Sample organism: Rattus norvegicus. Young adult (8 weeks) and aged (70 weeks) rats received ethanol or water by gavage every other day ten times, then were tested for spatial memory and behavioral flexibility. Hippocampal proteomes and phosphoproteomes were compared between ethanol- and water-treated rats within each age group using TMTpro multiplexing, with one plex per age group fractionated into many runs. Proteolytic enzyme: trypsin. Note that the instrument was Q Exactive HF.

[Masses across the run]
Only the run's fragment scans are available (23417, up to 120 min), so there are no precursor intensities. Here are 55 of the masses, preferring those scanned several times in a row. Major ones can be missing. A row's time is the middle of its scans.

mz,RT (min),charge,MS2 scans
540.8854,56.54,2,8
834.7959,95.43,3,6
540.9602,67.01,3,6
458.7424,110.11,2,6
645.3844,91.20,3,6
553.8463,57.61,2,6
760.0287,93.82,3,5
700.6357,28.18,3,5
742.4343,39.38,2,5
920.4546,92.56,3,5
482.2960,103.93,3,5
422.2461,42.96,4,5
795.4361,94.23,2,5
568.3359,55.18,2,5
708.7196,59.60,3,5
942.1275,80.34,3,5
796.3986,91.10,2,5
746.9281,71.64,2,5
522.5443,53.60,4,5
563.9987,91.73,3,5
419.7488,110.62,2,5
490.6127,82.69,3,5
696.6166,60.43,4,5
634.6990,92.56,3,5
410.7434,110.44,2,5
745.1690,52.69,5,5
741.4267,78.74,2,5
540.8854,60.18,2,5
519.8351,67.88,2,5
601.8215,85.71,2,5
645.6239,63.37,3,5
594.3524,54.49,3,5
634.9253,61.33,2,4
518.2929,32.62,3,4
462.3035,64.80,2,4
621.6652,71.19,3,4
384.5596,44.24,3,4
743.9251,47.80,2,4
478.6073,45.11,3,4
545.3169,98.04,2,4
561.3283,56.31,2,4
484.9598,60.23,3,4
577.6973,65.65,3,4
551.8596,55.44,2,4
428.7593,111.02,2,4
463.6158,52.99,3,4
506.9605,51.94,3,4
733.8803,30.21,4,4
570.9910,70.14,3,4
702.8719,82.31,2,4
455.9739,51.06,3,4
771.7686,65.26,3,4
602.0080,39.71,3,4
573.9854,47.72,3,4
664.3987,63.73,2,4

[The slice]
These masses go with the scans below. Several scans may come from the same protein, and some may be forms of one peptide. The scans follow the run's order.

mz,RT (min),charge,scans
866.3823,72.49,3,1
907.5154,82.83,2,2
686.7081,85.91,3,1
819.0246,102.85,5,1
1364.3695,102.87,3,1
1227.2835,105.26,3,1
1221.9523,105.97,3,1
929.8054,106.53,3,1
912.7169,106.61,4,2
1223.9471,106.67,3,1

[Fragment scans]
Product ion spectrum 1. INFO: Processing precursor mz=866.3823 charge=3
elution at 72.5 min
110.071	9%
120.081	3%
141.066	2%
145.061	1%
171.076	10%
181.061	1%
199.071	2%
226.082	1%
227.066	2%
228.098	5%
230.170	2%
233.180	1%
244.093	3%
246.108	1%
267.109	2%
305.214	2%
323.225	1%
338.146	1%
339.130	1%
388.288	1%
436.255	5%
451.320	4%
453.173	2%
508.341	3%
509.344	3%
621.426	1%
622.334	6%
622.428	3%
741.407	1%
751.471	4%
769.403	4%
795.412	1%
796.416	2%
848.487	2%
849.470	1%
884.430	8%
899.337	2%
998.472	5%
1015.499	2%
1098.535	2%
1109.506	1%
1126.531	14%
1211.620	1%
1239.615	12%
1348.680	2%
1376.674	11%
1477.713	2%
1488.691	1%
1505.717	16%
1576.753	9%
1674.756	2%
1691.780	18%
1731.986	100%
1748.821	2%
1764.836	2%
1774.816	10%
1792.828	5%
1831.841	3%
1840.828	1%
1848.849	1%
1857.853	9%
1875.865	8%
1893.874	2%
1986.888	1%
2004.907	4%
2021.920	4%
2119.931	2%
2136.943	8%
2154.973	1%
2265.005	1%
Match: no peptide assigned

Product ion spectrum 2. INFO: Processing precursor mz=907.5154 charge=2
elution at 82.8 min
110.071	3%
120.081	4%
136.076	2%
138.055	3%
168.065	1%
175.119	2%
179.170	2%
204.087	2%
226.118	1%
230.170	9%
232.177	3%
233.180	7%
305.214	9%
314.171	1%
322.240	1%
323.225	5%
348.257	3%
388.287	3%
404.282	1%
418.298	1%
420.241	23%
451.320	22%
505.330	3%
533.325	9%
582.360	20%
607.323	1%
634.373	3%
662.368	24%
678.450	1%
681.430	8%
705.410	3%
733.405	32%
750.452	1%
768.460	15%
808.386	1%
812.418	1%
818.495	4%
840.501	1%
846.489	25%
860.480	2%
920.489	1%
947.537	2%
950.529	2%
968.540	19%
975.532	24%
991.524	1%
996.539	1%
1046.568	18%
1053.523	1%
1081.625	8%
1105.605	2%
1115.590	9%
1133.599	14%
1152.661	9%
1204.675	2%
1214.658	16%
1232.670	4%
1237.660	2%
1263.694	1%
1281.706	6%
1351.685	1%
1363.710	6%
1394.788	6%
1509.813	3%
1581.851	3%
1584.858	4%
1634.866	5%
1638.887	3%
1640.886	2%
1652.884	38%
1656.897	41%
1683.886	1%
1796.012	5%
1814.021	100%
Match: [+304.2071]-DIEAIEASVMK[+304.2071], 0.99
Peaks accounted for:
tag ion	305.214
internal-IEA	314.171
b1+	420.241
y1+	451.320
a2+	505.330
b2+	533.325
y2+	582.360
a3+	634.373
b3+	662.368
y3+	681.430
a4+	705.410
b4+	733.405
y4-H2O+	750.452
y4+	768.460
a5+	818.495
b5+	846.489
a6+	947.537
y6-H2O+	950.529
y6+	968.540
b6+	975.532
b7+	1046.568
y7+	1081.625
a8+	1105.605
b8-H2O+	1115.590
b8+	1133.599
y8+	1152.661
a9+	1204.675
b9-H2O+	1214.658
b9+	1232.670
y9-H2O+	1263.694
y9+	1281.706
b10+	1363.710
y10+	1394.788
precursor+	1814.021

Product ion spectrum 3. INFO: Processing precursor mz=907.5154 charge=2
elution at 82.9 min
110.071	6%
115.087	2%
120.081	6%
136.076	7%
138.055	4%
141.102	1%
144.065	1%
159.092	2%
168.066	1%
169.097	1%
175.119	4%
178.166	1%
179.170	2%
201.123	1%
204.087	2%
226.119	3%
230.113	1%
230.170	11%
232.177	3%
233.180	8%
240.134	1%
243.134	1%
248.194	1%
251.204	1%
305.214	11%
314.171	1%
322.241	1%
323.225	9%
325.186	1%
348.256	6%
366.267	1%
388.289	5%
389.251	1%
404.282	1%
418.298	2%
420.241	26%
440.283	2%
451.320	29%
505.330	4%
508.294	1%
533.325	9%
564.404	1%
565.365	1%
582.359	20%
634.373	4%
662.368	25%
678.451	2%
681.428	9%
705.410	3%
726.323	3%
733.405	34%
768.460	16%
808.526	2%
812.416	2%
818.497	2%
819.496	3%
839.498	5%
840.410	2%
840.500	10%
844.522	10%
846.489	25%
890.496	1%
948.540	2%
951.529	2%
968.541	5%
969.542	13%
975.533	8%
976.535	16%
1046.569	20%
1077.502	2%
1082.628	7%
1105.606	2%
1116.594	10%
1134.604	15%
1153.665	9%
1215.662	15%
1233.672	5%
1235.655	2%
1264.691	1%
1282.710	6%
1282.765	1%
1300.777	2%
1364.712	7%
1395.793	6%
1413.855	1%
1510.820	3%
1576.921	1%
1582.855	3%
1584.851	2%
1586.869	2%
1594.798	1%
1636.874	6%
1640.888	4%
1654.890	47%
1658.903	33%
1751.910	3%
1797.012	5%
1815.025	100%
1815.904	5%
Same precursor as scan 2 and at about the same time. Shared peaks include that scan's b5+, b6+, b7+, y1+, y2+, y3+, y4+ and y6+.
Match: [+304.2071]-DIEAIEASVMK[+304.2071], 0.99
Peaks accounted for:
tag ion	305.214
internal-IEA	314.171
b1+	420.241
y1+	451.320
a2+	505.330
b2+	533.325
y2+	582.359
a3+	634.373
b3+	662.368
y3+	681.428
a4+	705.410
b4+	733.405
y4+	768.460
a5+	818.497
y5+	839.498
b5+	846.489
y6+	968.541
b6+	975.533
b7+	1046.569

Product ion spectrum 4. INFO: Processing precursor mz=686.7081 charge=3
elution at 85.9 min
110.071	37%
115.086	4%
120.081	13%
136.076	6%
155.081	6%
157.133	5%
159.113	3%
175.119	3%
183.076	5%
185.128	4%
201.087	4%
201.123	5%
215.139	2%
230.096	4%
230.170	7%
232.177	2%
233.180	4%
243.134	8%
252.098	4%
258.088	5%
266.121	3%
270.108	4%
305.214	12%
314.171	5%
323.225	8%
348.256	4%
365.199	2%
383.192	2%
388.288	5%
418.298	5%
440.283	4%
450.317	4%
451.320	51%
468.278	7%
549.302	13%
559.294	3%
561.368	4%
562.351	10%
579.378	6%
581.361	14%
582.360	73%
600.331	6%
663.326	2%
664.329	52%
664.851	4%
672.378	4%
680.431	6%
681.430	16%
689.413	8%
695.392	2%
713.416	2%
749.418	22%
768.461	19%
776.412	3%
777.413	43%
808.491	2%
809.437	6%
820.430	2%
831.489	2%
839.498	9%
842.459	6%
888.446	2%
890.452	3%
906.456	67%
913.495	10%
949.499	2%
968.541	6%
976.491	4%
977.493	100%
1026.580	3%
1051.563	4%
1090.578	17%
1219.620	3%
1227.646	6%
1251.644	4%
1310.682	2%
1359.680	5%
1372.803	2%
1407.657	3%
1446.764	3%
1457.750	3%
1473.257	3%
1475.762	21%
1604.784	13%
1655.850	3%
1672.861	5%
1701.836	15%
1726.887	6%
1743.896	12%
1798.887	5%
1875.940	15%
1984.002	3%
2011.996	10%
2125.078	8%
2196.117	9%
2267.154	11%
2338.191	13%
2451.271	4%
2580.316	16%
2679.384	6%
Against scan 2, the neutral mass is about 244.09 Da heavier. The peaks in common include scan 2's y1+, y2+, y3+, y4+ and y6+. Moved by the same mass: that scan's b1+ to 664.329 (b3+ here), b2+ to 777.413 (b4+ here), b3+ to 906.456 (b5+ here), b4+ to 977.493 (b6+ here), b5+ to 1090.578 (b7+ here).
Match: [+304.2071]-PM[+15.9949]DIEAIEASVMK[+304.2071], 0.85; or [+304.2071]-P[+15.9949]MDIEAIEASVMK[+304.2071], 0.10
Peaks accounted for, taking the likeliest candidate:
internal-AI-CO	157.133
internal-EA-H2O	183.076
internal-AI	185.128
internal-EA	201.087
internal-IE-CO	215.139
internal-IE	243.134
tag ion	305.214
internal-IEA	314.171
y1+	451.320
b2+	549.302
y2+	582.360
b3-CH4SO+	600.331
b3+	664.329
y3+	681.430
b4-CH4SO+	713.416
a4+	749.418
y4+	768.461
b4+	777.413
y5+	839.498
b5-CH4SO+	842.459
b5-H2O+	888.446
b5+	906.456
b6-CH4SO+	913.495
a6+	949.499
y6+	968.541
b6+	977.493
b7-CH4SO+	1026.580
b7+	1090.578
b8+	1219.620
b10-H2O+	1359.680

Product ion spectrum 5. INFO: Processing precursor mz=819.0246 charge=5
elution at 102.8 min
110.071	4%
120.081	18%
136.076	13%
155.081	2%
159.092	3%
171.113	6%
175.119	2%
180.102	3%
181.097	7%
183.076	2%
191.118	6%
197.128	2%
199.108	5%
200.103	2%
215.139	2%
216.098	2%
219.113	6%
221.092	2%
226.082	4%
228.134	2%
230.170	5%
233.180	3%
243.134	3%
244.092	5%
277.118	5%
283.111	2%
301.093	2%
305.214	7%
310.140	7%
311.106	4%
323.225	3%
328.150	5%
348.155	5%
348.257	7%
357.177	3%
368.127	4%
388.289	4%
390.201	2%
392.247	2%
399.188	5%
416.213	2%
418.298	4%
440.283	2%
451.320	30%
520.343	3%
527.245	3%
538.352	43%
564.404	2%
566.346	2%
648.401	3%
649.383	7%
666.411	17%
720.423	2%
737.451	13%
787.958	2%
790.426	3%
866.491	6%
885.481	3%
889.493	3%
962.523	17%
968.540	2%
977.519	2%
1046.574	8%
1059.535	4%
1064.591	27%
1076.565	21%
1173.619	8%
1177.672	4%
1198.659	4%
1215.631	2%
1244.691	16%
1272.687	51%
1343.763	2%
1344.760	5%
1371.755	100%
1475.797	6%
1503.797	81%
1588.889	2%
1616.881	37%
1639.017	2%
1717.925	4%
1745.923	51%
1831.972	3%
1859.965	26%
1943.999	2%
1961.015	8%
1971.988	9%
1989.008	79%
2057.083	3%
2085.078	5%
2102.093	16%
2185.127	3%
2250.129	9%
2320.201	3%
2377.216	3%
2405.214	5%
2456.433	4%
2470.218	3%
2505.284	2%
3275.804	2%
Match: [+304.2071]-SAIRDDNPVVMLENELM[+15.9949]YGVAFELPTEAQSK[+304.2071], 0.50; or [+304.2071]-SAIRDDNPVVM[+15.9949]LENELMYGVAFELPTEAQSK[+304.2071], 0.40
Peaks accounted for, taking the likeliest candidate:
F immonium	120.081
Y immonium	136.076
internal-VA	171.113
internal-PT-H2O	181.097
internal-AF-CO	191.118
internal-PV	197.128
internal-PT	199.108
internal-AQ	200.103
internal-LE-CO	215.139
internal-QS	216.098
internal-AF	219.113
internal-YG	221.092
internal-EN-H2O	226.082
internal-GVA	228.134
internal-LE	243.134
internal-EN	244.092
internal-FE	277.118
internal-M[+15.9949]Y-CO	283.111
tag ion	305.214
internal-PTE-H2O	310.140
internal-M[+15.9949]Y	311.106
internal-PTE	328.150
internal-AFE	348.155
internal-LEN	357.177
internal-M[+15.9949]YG	368.127
internal-FEL	390.201
b1+	392.247
internal-PTEA	399.188
y1+	451.320
y2-H2O+	520.343
internal-PTEAQ	527.245
y2+	538.352
y3-H2O+	648.401
y3-NH3+	649.383
y3+	666.411
y4-NH3+	720.423
y4+	737.451
y5+	866.491
b6+	962.523
y7-H2O+	1046.574
b7-NH3+	1059.535
y7+	1064.591
b7+	1076.565
b8+	1173.619
y8+	1177.672
a9+	1244.691
b9+	1272.687
a10+	1343.763
b10+	1371.755

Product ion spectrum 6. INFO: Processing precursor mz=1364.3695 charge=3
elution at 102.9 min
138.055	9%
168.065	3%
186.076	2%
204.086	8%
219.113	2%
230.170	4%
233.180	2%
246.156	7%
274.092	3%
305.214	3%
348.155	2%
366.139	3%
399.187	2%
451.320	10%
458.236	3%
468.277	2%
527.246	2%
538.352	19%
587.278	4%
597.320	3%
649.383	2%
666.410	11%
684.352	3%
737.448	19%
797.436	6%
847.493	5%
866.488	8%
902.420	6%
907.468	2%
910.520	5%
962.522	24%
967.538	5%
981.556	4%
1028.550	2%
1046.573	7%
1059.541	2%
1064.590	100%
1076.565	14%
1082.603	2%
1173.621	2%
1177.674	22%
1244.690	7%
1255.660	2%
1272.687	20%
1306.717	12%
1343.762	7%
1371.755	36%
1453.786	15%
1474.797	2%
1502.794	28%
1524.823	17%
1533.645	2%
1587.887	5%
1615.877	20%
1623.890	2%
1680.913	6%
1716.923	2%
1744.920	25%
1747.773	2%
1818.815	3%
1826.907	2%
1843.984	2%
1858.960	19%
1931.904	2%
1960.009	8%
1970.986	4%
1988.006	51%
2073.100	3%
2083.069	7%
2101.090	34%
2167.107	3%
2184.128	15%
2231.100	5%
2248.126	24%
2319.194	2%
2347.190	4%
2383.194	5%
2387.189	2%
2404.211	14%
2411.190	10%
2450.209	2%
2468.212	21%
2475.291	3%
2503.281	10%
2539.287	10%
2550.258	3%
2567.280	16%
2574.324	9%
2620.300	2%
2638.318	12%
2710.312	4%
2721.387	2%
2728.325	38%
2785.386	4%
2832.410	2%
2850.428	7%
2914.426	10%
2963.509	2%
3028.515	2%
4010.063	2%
Match: [+304.2071]-SAIRDDNPVVMLENELM[+15.9949]YGVAFELPTEAQSK[+304.2071], 0.99
Peaks accounted for:
internal-AF	219.113
tag ion	305.214
internal-AFE	348.155
internal-PTEA	399.187
y1+	451.320
internal-PTEAQ	527.246
y2+	538.352
y3-NH3+	649.383
y3+	666.410
y4+	737.448
b5+	847.493
y5+	866.488
b6+	962.522
y6+	967.538
y7-H2O+	1046.573
b7-NH3+	1059.541
y7+	1064.590
b7+	1076.565
b8+	1173.621
y8+	1177.674
a9+	1244.690
b9-NH3+	1255.660
b9+	1272.687
y9+	1306.717
a10+	1343.762
b10+	1371.755
y10+	1453.786
a11+	1474.797
b11+	1502.794
y11+	1524.823
a12+	1587.887
b12+	1615.877
y12+	1623.890
y13+	1680.913
a13+	1716.923
b13+	1744.920
y14+	1843.984
b14+	1858.960
a15+	1960.009
b15-NH3+	1970.986
b15+	1988.006
a16+	2073.100
b16-H2O+	2083.069
b16+	2101.090
b17-CH4SO+	2184.128
b17-NH3+	2231.100
b17+	2248.126
y18+	2347.190
a18+	2383.194
b19-CH4SO+	2404.211
b18+	2411.190
b19-H2O+	2450.209
b19+	2468.212
b20-CH4SO+	2503.281
a20+	2539.287
b20-NH3+	2550.258
b20+	2567.280
b21-CH4SO+	2574.324
b21-H2O+	2620.300
b21+	2638.318
b22-CH4SO+	2721.387
b22+	2785.386
b23-CH4SO+	2850.428
b23+	2914.426
b24-CH4SO+	2963.509

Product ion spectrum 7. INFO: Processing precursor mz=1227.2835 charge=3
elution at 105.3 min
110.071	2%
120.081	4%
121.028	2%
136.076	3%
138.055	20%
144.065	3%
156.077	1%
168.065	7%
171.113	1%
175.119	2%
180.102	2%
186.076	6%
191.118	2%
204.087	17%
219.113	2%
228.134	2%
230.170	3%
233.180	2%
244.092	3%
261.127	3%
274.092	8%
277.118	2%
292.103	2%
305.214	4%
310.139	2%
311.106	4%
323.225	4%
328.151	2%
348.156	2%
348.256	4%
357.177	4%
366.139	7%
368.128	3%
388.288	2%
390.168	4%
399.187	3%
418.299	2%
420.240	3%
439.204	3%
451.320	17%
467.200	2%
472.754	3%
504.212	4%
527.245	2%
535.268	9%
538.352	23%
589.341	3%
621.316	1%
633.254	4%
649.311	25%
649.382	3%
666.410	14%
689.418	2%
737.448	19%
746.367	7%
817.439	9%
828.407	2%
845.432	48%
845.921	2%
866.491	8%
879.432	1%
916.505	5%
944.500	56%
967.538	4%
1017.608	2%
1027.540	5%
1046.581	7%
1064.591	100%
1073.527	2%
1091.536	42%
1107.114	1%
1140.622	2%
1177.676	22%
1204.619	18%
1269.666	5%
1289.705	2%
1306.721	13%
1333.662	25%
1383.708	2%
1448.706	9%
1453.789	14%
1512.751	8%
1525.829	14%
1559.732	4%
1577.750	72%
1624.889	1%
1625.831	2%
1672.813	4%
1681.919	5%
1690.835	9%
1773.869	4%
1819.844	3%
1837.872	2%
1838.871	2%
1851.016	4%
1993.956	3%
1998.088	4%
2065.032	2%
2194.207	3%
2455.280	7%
Compared with scan 6, the neutral mass is about 411.26 Da lighter. The peaks in common include scan 6's y3+, y4+, y5+, y6+, y7+, y8+, y9+ and y10+. Moved by the same mass: that scan's b11+ to 1091.536 (b7+ here), b12+ to 1204.619 (b8+ here), b13+ to 1333.662 (b9+ here).
Match: [+304.2071]-DDNPVVM[+15.9949]LENELM[+15.9949]YGVAFELPTEAQSK[+304.2071], 0.99
Peaks accounted for:
F immonium	120.081
Y immonium	136.076
internal-VA	171.113
internal-AF-CO	191.118
internal-AF	219.113
internal-GVA	228.134
internal-EN	244.092
internal-M[+15.9949]L	261.127
internal-FE	277.118
tag ion	305.214
internal-PTE-H2O	310.139
internal-M[+15.9949]Y	311.106
internal-PTE	328.151
internal-AFE	348.156
internal-LEN	357.177
internal-M[+15.9949]YG	368.128
internal-M[+15.9949]LE	390.168
internal-PTEA	399.187
b1+	420.240
y1+	451.320
internal-M[+15.9949]YGV	467.200
internal-M[+15.9949]LEN	504.212
internal-PTEAQ	527.245
b2+	535.268
y2+	538.352
y8++	589.341
a3+	621.316
b3+	649.311
y3-NH3+	649.382
y3+	666.410
y4+	737.448
b4+	746.367
a5+	817.439
b5-NH3+	828.407
b5+	845.432
y5+	866.491
a6+	916.505
b6+	944.500
y6+	967.538
b7-CH4SO+	1027.540
y7-H2O+	1046.581
y7+	1064.591
b7-H2O+	1073.527
b7+	1091.536
b8-CH4SO+	1140.622
y8+	1177.676
b8+	1204.619
b9-CH4SO+	1269.666
y9+	1306.721
b9+	1333.662
b10-CH4SO+	1383.708
y10+	1453.789
b11-CH4SO+	1512.751
b11-NH3+	1559.732
b12-CH4SO+	1625.831
b12-NH3+	1672.813
b13-NH3+	1819.844

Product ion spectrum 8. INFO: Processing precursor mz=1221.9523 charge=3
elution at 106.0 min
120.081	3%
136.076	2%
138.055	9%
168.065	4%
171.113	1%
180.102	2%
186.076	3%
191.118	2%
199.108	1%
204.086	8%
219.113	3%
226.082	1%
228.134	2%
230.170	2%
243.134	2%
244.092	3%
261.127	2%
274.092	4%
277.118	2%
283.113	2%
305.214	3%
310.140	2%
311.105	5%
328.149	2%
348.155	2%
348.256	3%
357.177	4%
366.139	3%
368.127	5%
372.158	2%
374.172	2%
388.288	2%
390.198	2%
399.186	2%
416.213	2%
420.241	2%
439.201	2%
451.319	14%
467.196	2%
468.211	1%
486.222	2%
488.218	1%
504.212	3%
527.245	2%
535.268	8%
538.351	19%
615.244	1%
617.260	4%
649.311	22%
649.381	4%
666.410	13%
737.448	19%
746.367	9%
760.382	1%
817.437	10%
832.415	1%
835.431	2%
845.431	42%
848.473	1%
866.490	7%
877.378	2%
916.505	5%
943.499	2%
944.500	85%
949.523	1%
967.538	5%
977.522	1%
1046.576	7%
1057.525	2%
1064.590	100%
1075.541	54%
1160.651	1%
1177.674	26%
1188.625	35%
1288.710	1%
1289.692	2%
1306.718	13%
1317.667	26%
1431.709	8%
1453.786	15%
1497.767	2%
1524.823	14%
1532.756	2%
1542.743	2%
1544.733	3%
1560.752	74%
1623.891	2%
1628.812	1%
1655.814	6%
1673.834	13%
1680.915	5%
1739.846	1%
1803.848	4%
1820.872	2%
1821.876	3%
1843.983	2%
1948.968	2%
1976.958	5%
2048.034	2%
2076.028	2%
Relative to scan 7, the neutral mass is about 15.99 Da lighter. Recurring here: scan 7's y3+, y4+, y5+, y6+, y7+, y8+, y9+ and y10+. Moved by the same mass: that scan's b7+ to 1075.541, b8+ to 1188.625, b9+ to 1317.667.
Match: [+304.2071]-DDNPVVMLENELM[+15.9949]YGVAFELPTEAQSK[+304.2071], 0.99
Peaks accounted for:
F immonium	120.081
Y immonium	136.076
internal-VA	171.113
internal-AF-CO	191.118
internal-PT	199.108
internal-AF	219.113
internal-EN-H2O	226.082
internal-GVA	228.134
internal-LE	243.134
internal-EN	244.092
internal-LM[+15.9949]	261.127
internal-FE	277.118
internal-M[+15.9949]Y-CO	283.113
tag ion	305.214
internal-PTE-H2O	310.140
internal-M[+15.9949]Y	311.105
internal-PTE	328.149
internal-AFE	348.155
internal-LEN	357.177
internal-M[+15.9949]YG	368.127
internal-MLE	374.172
internal-PTEA	399.186
b1+	420.241
y1+	451.319
internal-M[+15.9949]YGV	467.196
internal-LENE	486.222
internal-MLEN	488.218
internal-NELM[+15.9949]	504.212
internal-PTEAQ	527.245
b2+	535.268
y2+	538.351
b3+	649.311
y3-NH3+	649.381
y3+	666.410
y4+	737.448
b4+	746.367
a5+	817.437
b5+	845.431
y5-H2O+	848.473
y5+	866.490
a6+	916.505
b6+	944.500
y6-H2O+	949.523
y6+	967.538
y7-H2O+	1046.576
b7-H2O+	1057.525
y7+	1064.590
b7+	1075.541
y8-NH3+	1160.651
y8+	1177.674
b8+	1188.625
y9-H2O+	1288.710
y9-NH3+	1289.692
y9+	1306.718
b9+	1317.667
b10+	1431.709
y10+	1453.786
y11+	1524.823
a11+	1532.756
b11-H2O+	1542.743
b11+	1560.752
y12+	1623.891
b12-H2O+	1655.814
b12+	1673.834
y13+	1680.915
b13-NH3+	1803.848
b13+	1820.872
b13+ isotope	1821.876
y14+	1843.983
b15-CH4SO+	1976.958
b16-CH4SO+	2076.028

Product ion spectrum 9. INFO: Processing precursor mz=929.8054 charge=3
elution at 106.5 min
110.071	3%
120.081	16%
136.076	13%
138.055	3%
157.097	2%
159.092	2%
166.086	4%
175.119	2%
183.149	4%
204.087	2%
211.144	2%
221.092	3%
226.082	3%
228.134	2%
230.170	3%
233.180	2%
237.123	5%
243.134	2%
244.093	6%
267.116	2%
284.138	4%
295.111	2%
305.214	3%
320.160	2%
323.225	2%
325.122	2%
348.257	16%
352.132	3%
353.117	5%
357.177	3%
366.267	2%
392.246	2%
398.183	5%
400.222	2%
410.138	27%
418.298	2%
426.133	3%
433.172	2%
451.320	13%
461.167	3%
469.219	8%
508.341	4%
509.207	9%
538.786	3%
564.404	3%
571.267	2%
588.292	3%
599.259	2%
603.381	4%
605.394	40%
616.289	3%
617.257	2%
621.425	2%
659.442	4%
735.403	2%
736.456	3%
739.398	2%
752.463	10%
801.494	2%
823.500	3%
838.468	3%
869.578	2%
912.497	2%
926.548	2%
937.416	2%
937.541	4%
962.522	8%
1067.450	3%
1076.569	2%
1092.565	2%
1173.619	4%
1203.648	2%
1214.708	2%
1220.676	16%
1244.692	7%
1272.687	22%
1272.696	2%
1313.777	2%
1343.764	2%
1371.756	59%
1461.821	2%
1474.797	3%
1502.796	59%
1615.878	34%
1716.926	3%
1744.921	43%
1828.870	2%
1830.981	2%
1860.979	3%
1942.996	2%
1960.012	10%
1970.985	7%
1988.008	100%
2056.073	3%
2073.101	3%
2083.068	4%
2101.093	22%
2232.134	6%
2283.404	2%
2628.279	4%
Relative to scan 6, this peptide measures about 1303.69 Da lighter. Shared peaks include scan 6's b8+, b9+, b10+, b11+, b12+, b13+, b15+ and b16+.
Match: [+304.2071]-SAIRDDNPVVMLENELMYGVAF, 0.99
Peaks accounted for:
F immonium	120.081
Y immonium	136.076
internal-GV	157.097
y1+	166.086
internal-YG	221.092
internal-EN-H2O	226.082
internal-GVA	228.134
y2+	237.123
internal-LE	243.134
internal-EN	244.093
internal-MY-CO	267.116
internal-MY	295.111
tag ion	305.214
internal-YGV	320.160
internal-MYG	352.132
internal-LEN	357.177
b1+	392.246
b7++	538.786
b6+	962.522
b7+	1076.569
b8+	1173.619
a9+	1244.692
b9+	1272.687
a10+	1343.764
b10+	1371.756
a11+	1474.797
b11+	1502.796
b12+	1615.878
a13+	1716.926
b13+	1744.921
a15+	1960.012
b15-NH3+	1970.985
b15+	1988.008
a16+	2073.101
b16-H2O+	2083.068
b16+	2101.093
b17+	2232.134

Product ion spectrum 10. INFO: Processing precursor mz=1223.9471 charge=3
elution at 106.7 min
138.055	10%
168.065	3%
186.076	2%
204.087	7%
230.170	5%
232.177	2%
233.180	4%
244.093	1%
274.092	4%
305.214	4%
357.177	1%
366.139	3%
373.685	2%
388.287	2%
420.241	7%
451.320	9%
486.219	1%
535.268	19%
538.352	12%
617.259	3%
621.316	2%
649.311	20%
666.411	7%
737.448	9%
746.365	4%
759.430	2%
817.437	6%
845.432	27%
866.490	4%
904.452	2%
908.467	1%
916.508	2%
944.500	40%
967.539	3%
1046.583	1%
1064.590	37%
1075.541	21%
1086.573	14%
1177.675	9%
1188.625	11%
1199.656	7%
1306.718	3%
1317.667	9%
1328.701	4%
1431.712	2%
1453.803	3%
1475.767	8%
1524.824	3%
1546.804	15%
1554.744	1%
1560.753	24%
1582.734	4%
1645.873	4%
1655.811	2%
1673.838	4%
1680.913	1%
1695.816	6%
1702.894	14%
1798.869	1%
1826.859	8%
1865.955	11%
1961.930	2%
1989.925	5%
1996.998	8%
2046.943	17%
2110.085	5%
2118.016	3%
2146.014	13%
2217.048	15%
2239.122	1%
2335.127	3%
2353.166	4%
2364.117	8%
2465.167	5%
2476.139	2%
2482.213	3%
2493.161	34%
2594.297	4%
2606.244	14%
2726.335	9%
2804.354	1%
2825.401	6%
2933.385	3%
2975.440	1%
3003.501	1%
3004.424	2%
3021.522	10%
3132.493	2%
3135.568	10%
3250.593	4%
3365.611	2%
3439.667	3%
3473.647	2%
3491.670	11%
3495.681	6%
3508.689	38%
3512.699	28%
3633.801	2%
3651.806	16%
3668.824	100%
Match: no confident match

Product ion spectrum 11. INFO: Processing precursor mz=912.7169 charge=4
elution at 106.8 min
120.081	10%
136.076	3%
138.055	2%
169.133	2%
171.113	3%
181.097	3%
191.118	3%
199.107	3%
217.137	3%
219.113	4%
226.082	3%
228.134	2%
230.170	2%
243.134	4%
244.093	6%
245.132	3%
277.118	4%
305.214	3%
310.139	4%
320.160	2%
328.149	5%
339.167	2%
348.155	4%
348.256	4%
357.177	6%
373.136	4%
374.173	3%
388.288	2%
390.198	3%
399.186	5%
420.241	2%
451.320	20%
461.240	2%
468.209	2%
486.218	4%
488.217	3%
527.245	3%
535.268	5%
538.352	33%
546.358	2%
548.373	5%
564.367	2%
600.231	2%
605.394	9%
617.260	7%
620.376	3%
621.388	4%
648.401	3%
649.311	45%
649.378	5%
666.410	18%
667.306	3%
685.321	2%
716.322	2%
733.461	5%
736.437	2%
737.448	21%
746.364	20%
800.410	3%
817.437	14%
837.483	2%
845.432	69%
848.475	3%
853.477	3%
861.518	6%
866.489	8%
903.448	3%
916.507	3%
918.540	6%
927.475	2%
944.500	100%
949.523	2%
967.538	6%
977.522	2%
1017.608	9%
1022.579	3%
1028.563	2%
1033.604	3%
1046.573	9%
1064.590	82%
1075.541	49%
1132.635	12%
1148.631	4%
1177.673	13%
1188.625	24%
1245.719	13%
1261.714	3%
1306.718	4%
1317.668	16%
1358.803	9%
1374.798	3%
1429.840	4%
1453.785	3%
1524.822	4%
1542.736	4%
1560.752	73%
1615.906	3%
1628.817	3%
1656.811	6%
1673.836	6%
Compared with scan 8, the neutral mass is about 16.00 Da lighter. Shared peaks include that scan's y4+, y5+, y6+, y7+, y8+, y9+, y10+ and y11+.
Match: [+304.2071]-DDNPVVMLENELMYGVAFELPTEAQSK[+304.2071], 0.99
Peaks accounted for:
F immonium	120.081
Y immonium	136.076
internal-VA	171.113
internal-PT-H2O	181.097
internal-AF-CO	191.118
internal-PT	199.107
internal-ML-CO	217.137
internal-AF	219.113
internal-EN-H2O	226.082
internal-GVA	228.134
internal-LE	243.134
internal-EN	244.093
internal-ML	245.132
internal-FE	277.118
tag ion	305.214
internal-PTE-H2O	310.139
internal-YGV	320.160
internal-PTE	328.149
internal-LEN-H2O	339.167
internal-AFE	348.155
internal-LEN	357.177
internal-ENE	373.136
internal-MLE	374.173
internal-PTEA	399.186
b1+	420.241
y1+	451.320
internal-AFEL	461.240
internal-LENE	486.218
internal-MLEN	488.217
internal-PTEAQ	527.245
b2+	535.268
y2+	538.352
y3-H2O+	648.401
b3+	649.311
y3-NH3+	649.378
y3+	666.410
y4+	737.448
b4+	746.364
a5+	817.437
b5+	845.432
y5-H2O+	848.475
y5+	866.489
a6+	916.507
b6-NH3+	927.475
b6+	944.500
y6-H2O+	949.523
y6+	967.538
y7-H2O+	1046.573
y7+	1064.590
b7+	1075.541
y8+	1177.673
b8+	1188.625
y9+	1306.718
b9+	1317.668
y10+	1453.785
y11+	1524.822
b11-H2O+	1542.736
b11+	1560.752
b12-NH3+	1656.811
b12+	1673.836

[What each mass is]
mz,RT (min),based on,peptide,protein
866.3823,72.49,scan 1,unlabelled,-
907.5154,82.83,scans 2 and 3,[+304.2071]-DIEAIEASVMK[+304.2071],Pdhb
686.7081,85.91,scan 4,[+304.2071]-PM[+15.9949]DIEAIEASVMK[+304.2071] (site uncertain),Pdhb
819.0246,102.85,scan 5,[+304.2071]-SAIRDDNPVVMLENELM[+15.9949]YGVAFELPTEAQSK[+304.2071] (site uncertain),Pdhb
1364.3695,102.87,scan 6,[+304.2071]-SAIRDDNPVVMLENELM[+15.9949]YGVAFELPTEAQSK[+304.2071],Pdhb
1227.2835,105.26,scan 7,[+304.2071]-DDNPVVM[+15.9949]LENELM[+15.9949]YGVAFELPTEAQSK[+304.2071],Pdhb
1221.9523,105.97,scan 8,[+304.2071]-DDNPVVMLENELM[+15.9949]YGVAFELPTEAQSK[+304.2071],Pdhb
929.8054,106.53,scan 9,[+304.2071]-SAIRDDNPVVMLENELMYGVAF,Pdhb
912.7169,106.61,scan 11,[+304.2071]-DDNPVVMLENELMYGVAFELPTEAQSK[+304.2071],Pdhb
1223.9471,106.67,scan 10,unlabelled,-

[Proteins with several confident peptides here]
- Scans 2, 3, 4, 5, 6, 7, 8, 9 and 11: 5 peptides of Pyruvate dehydrogenase E1 component subunit beta, mitochondrial (Pdhb, P49432). These scans cover residues 189-219 and 273-285 of its 359 residues.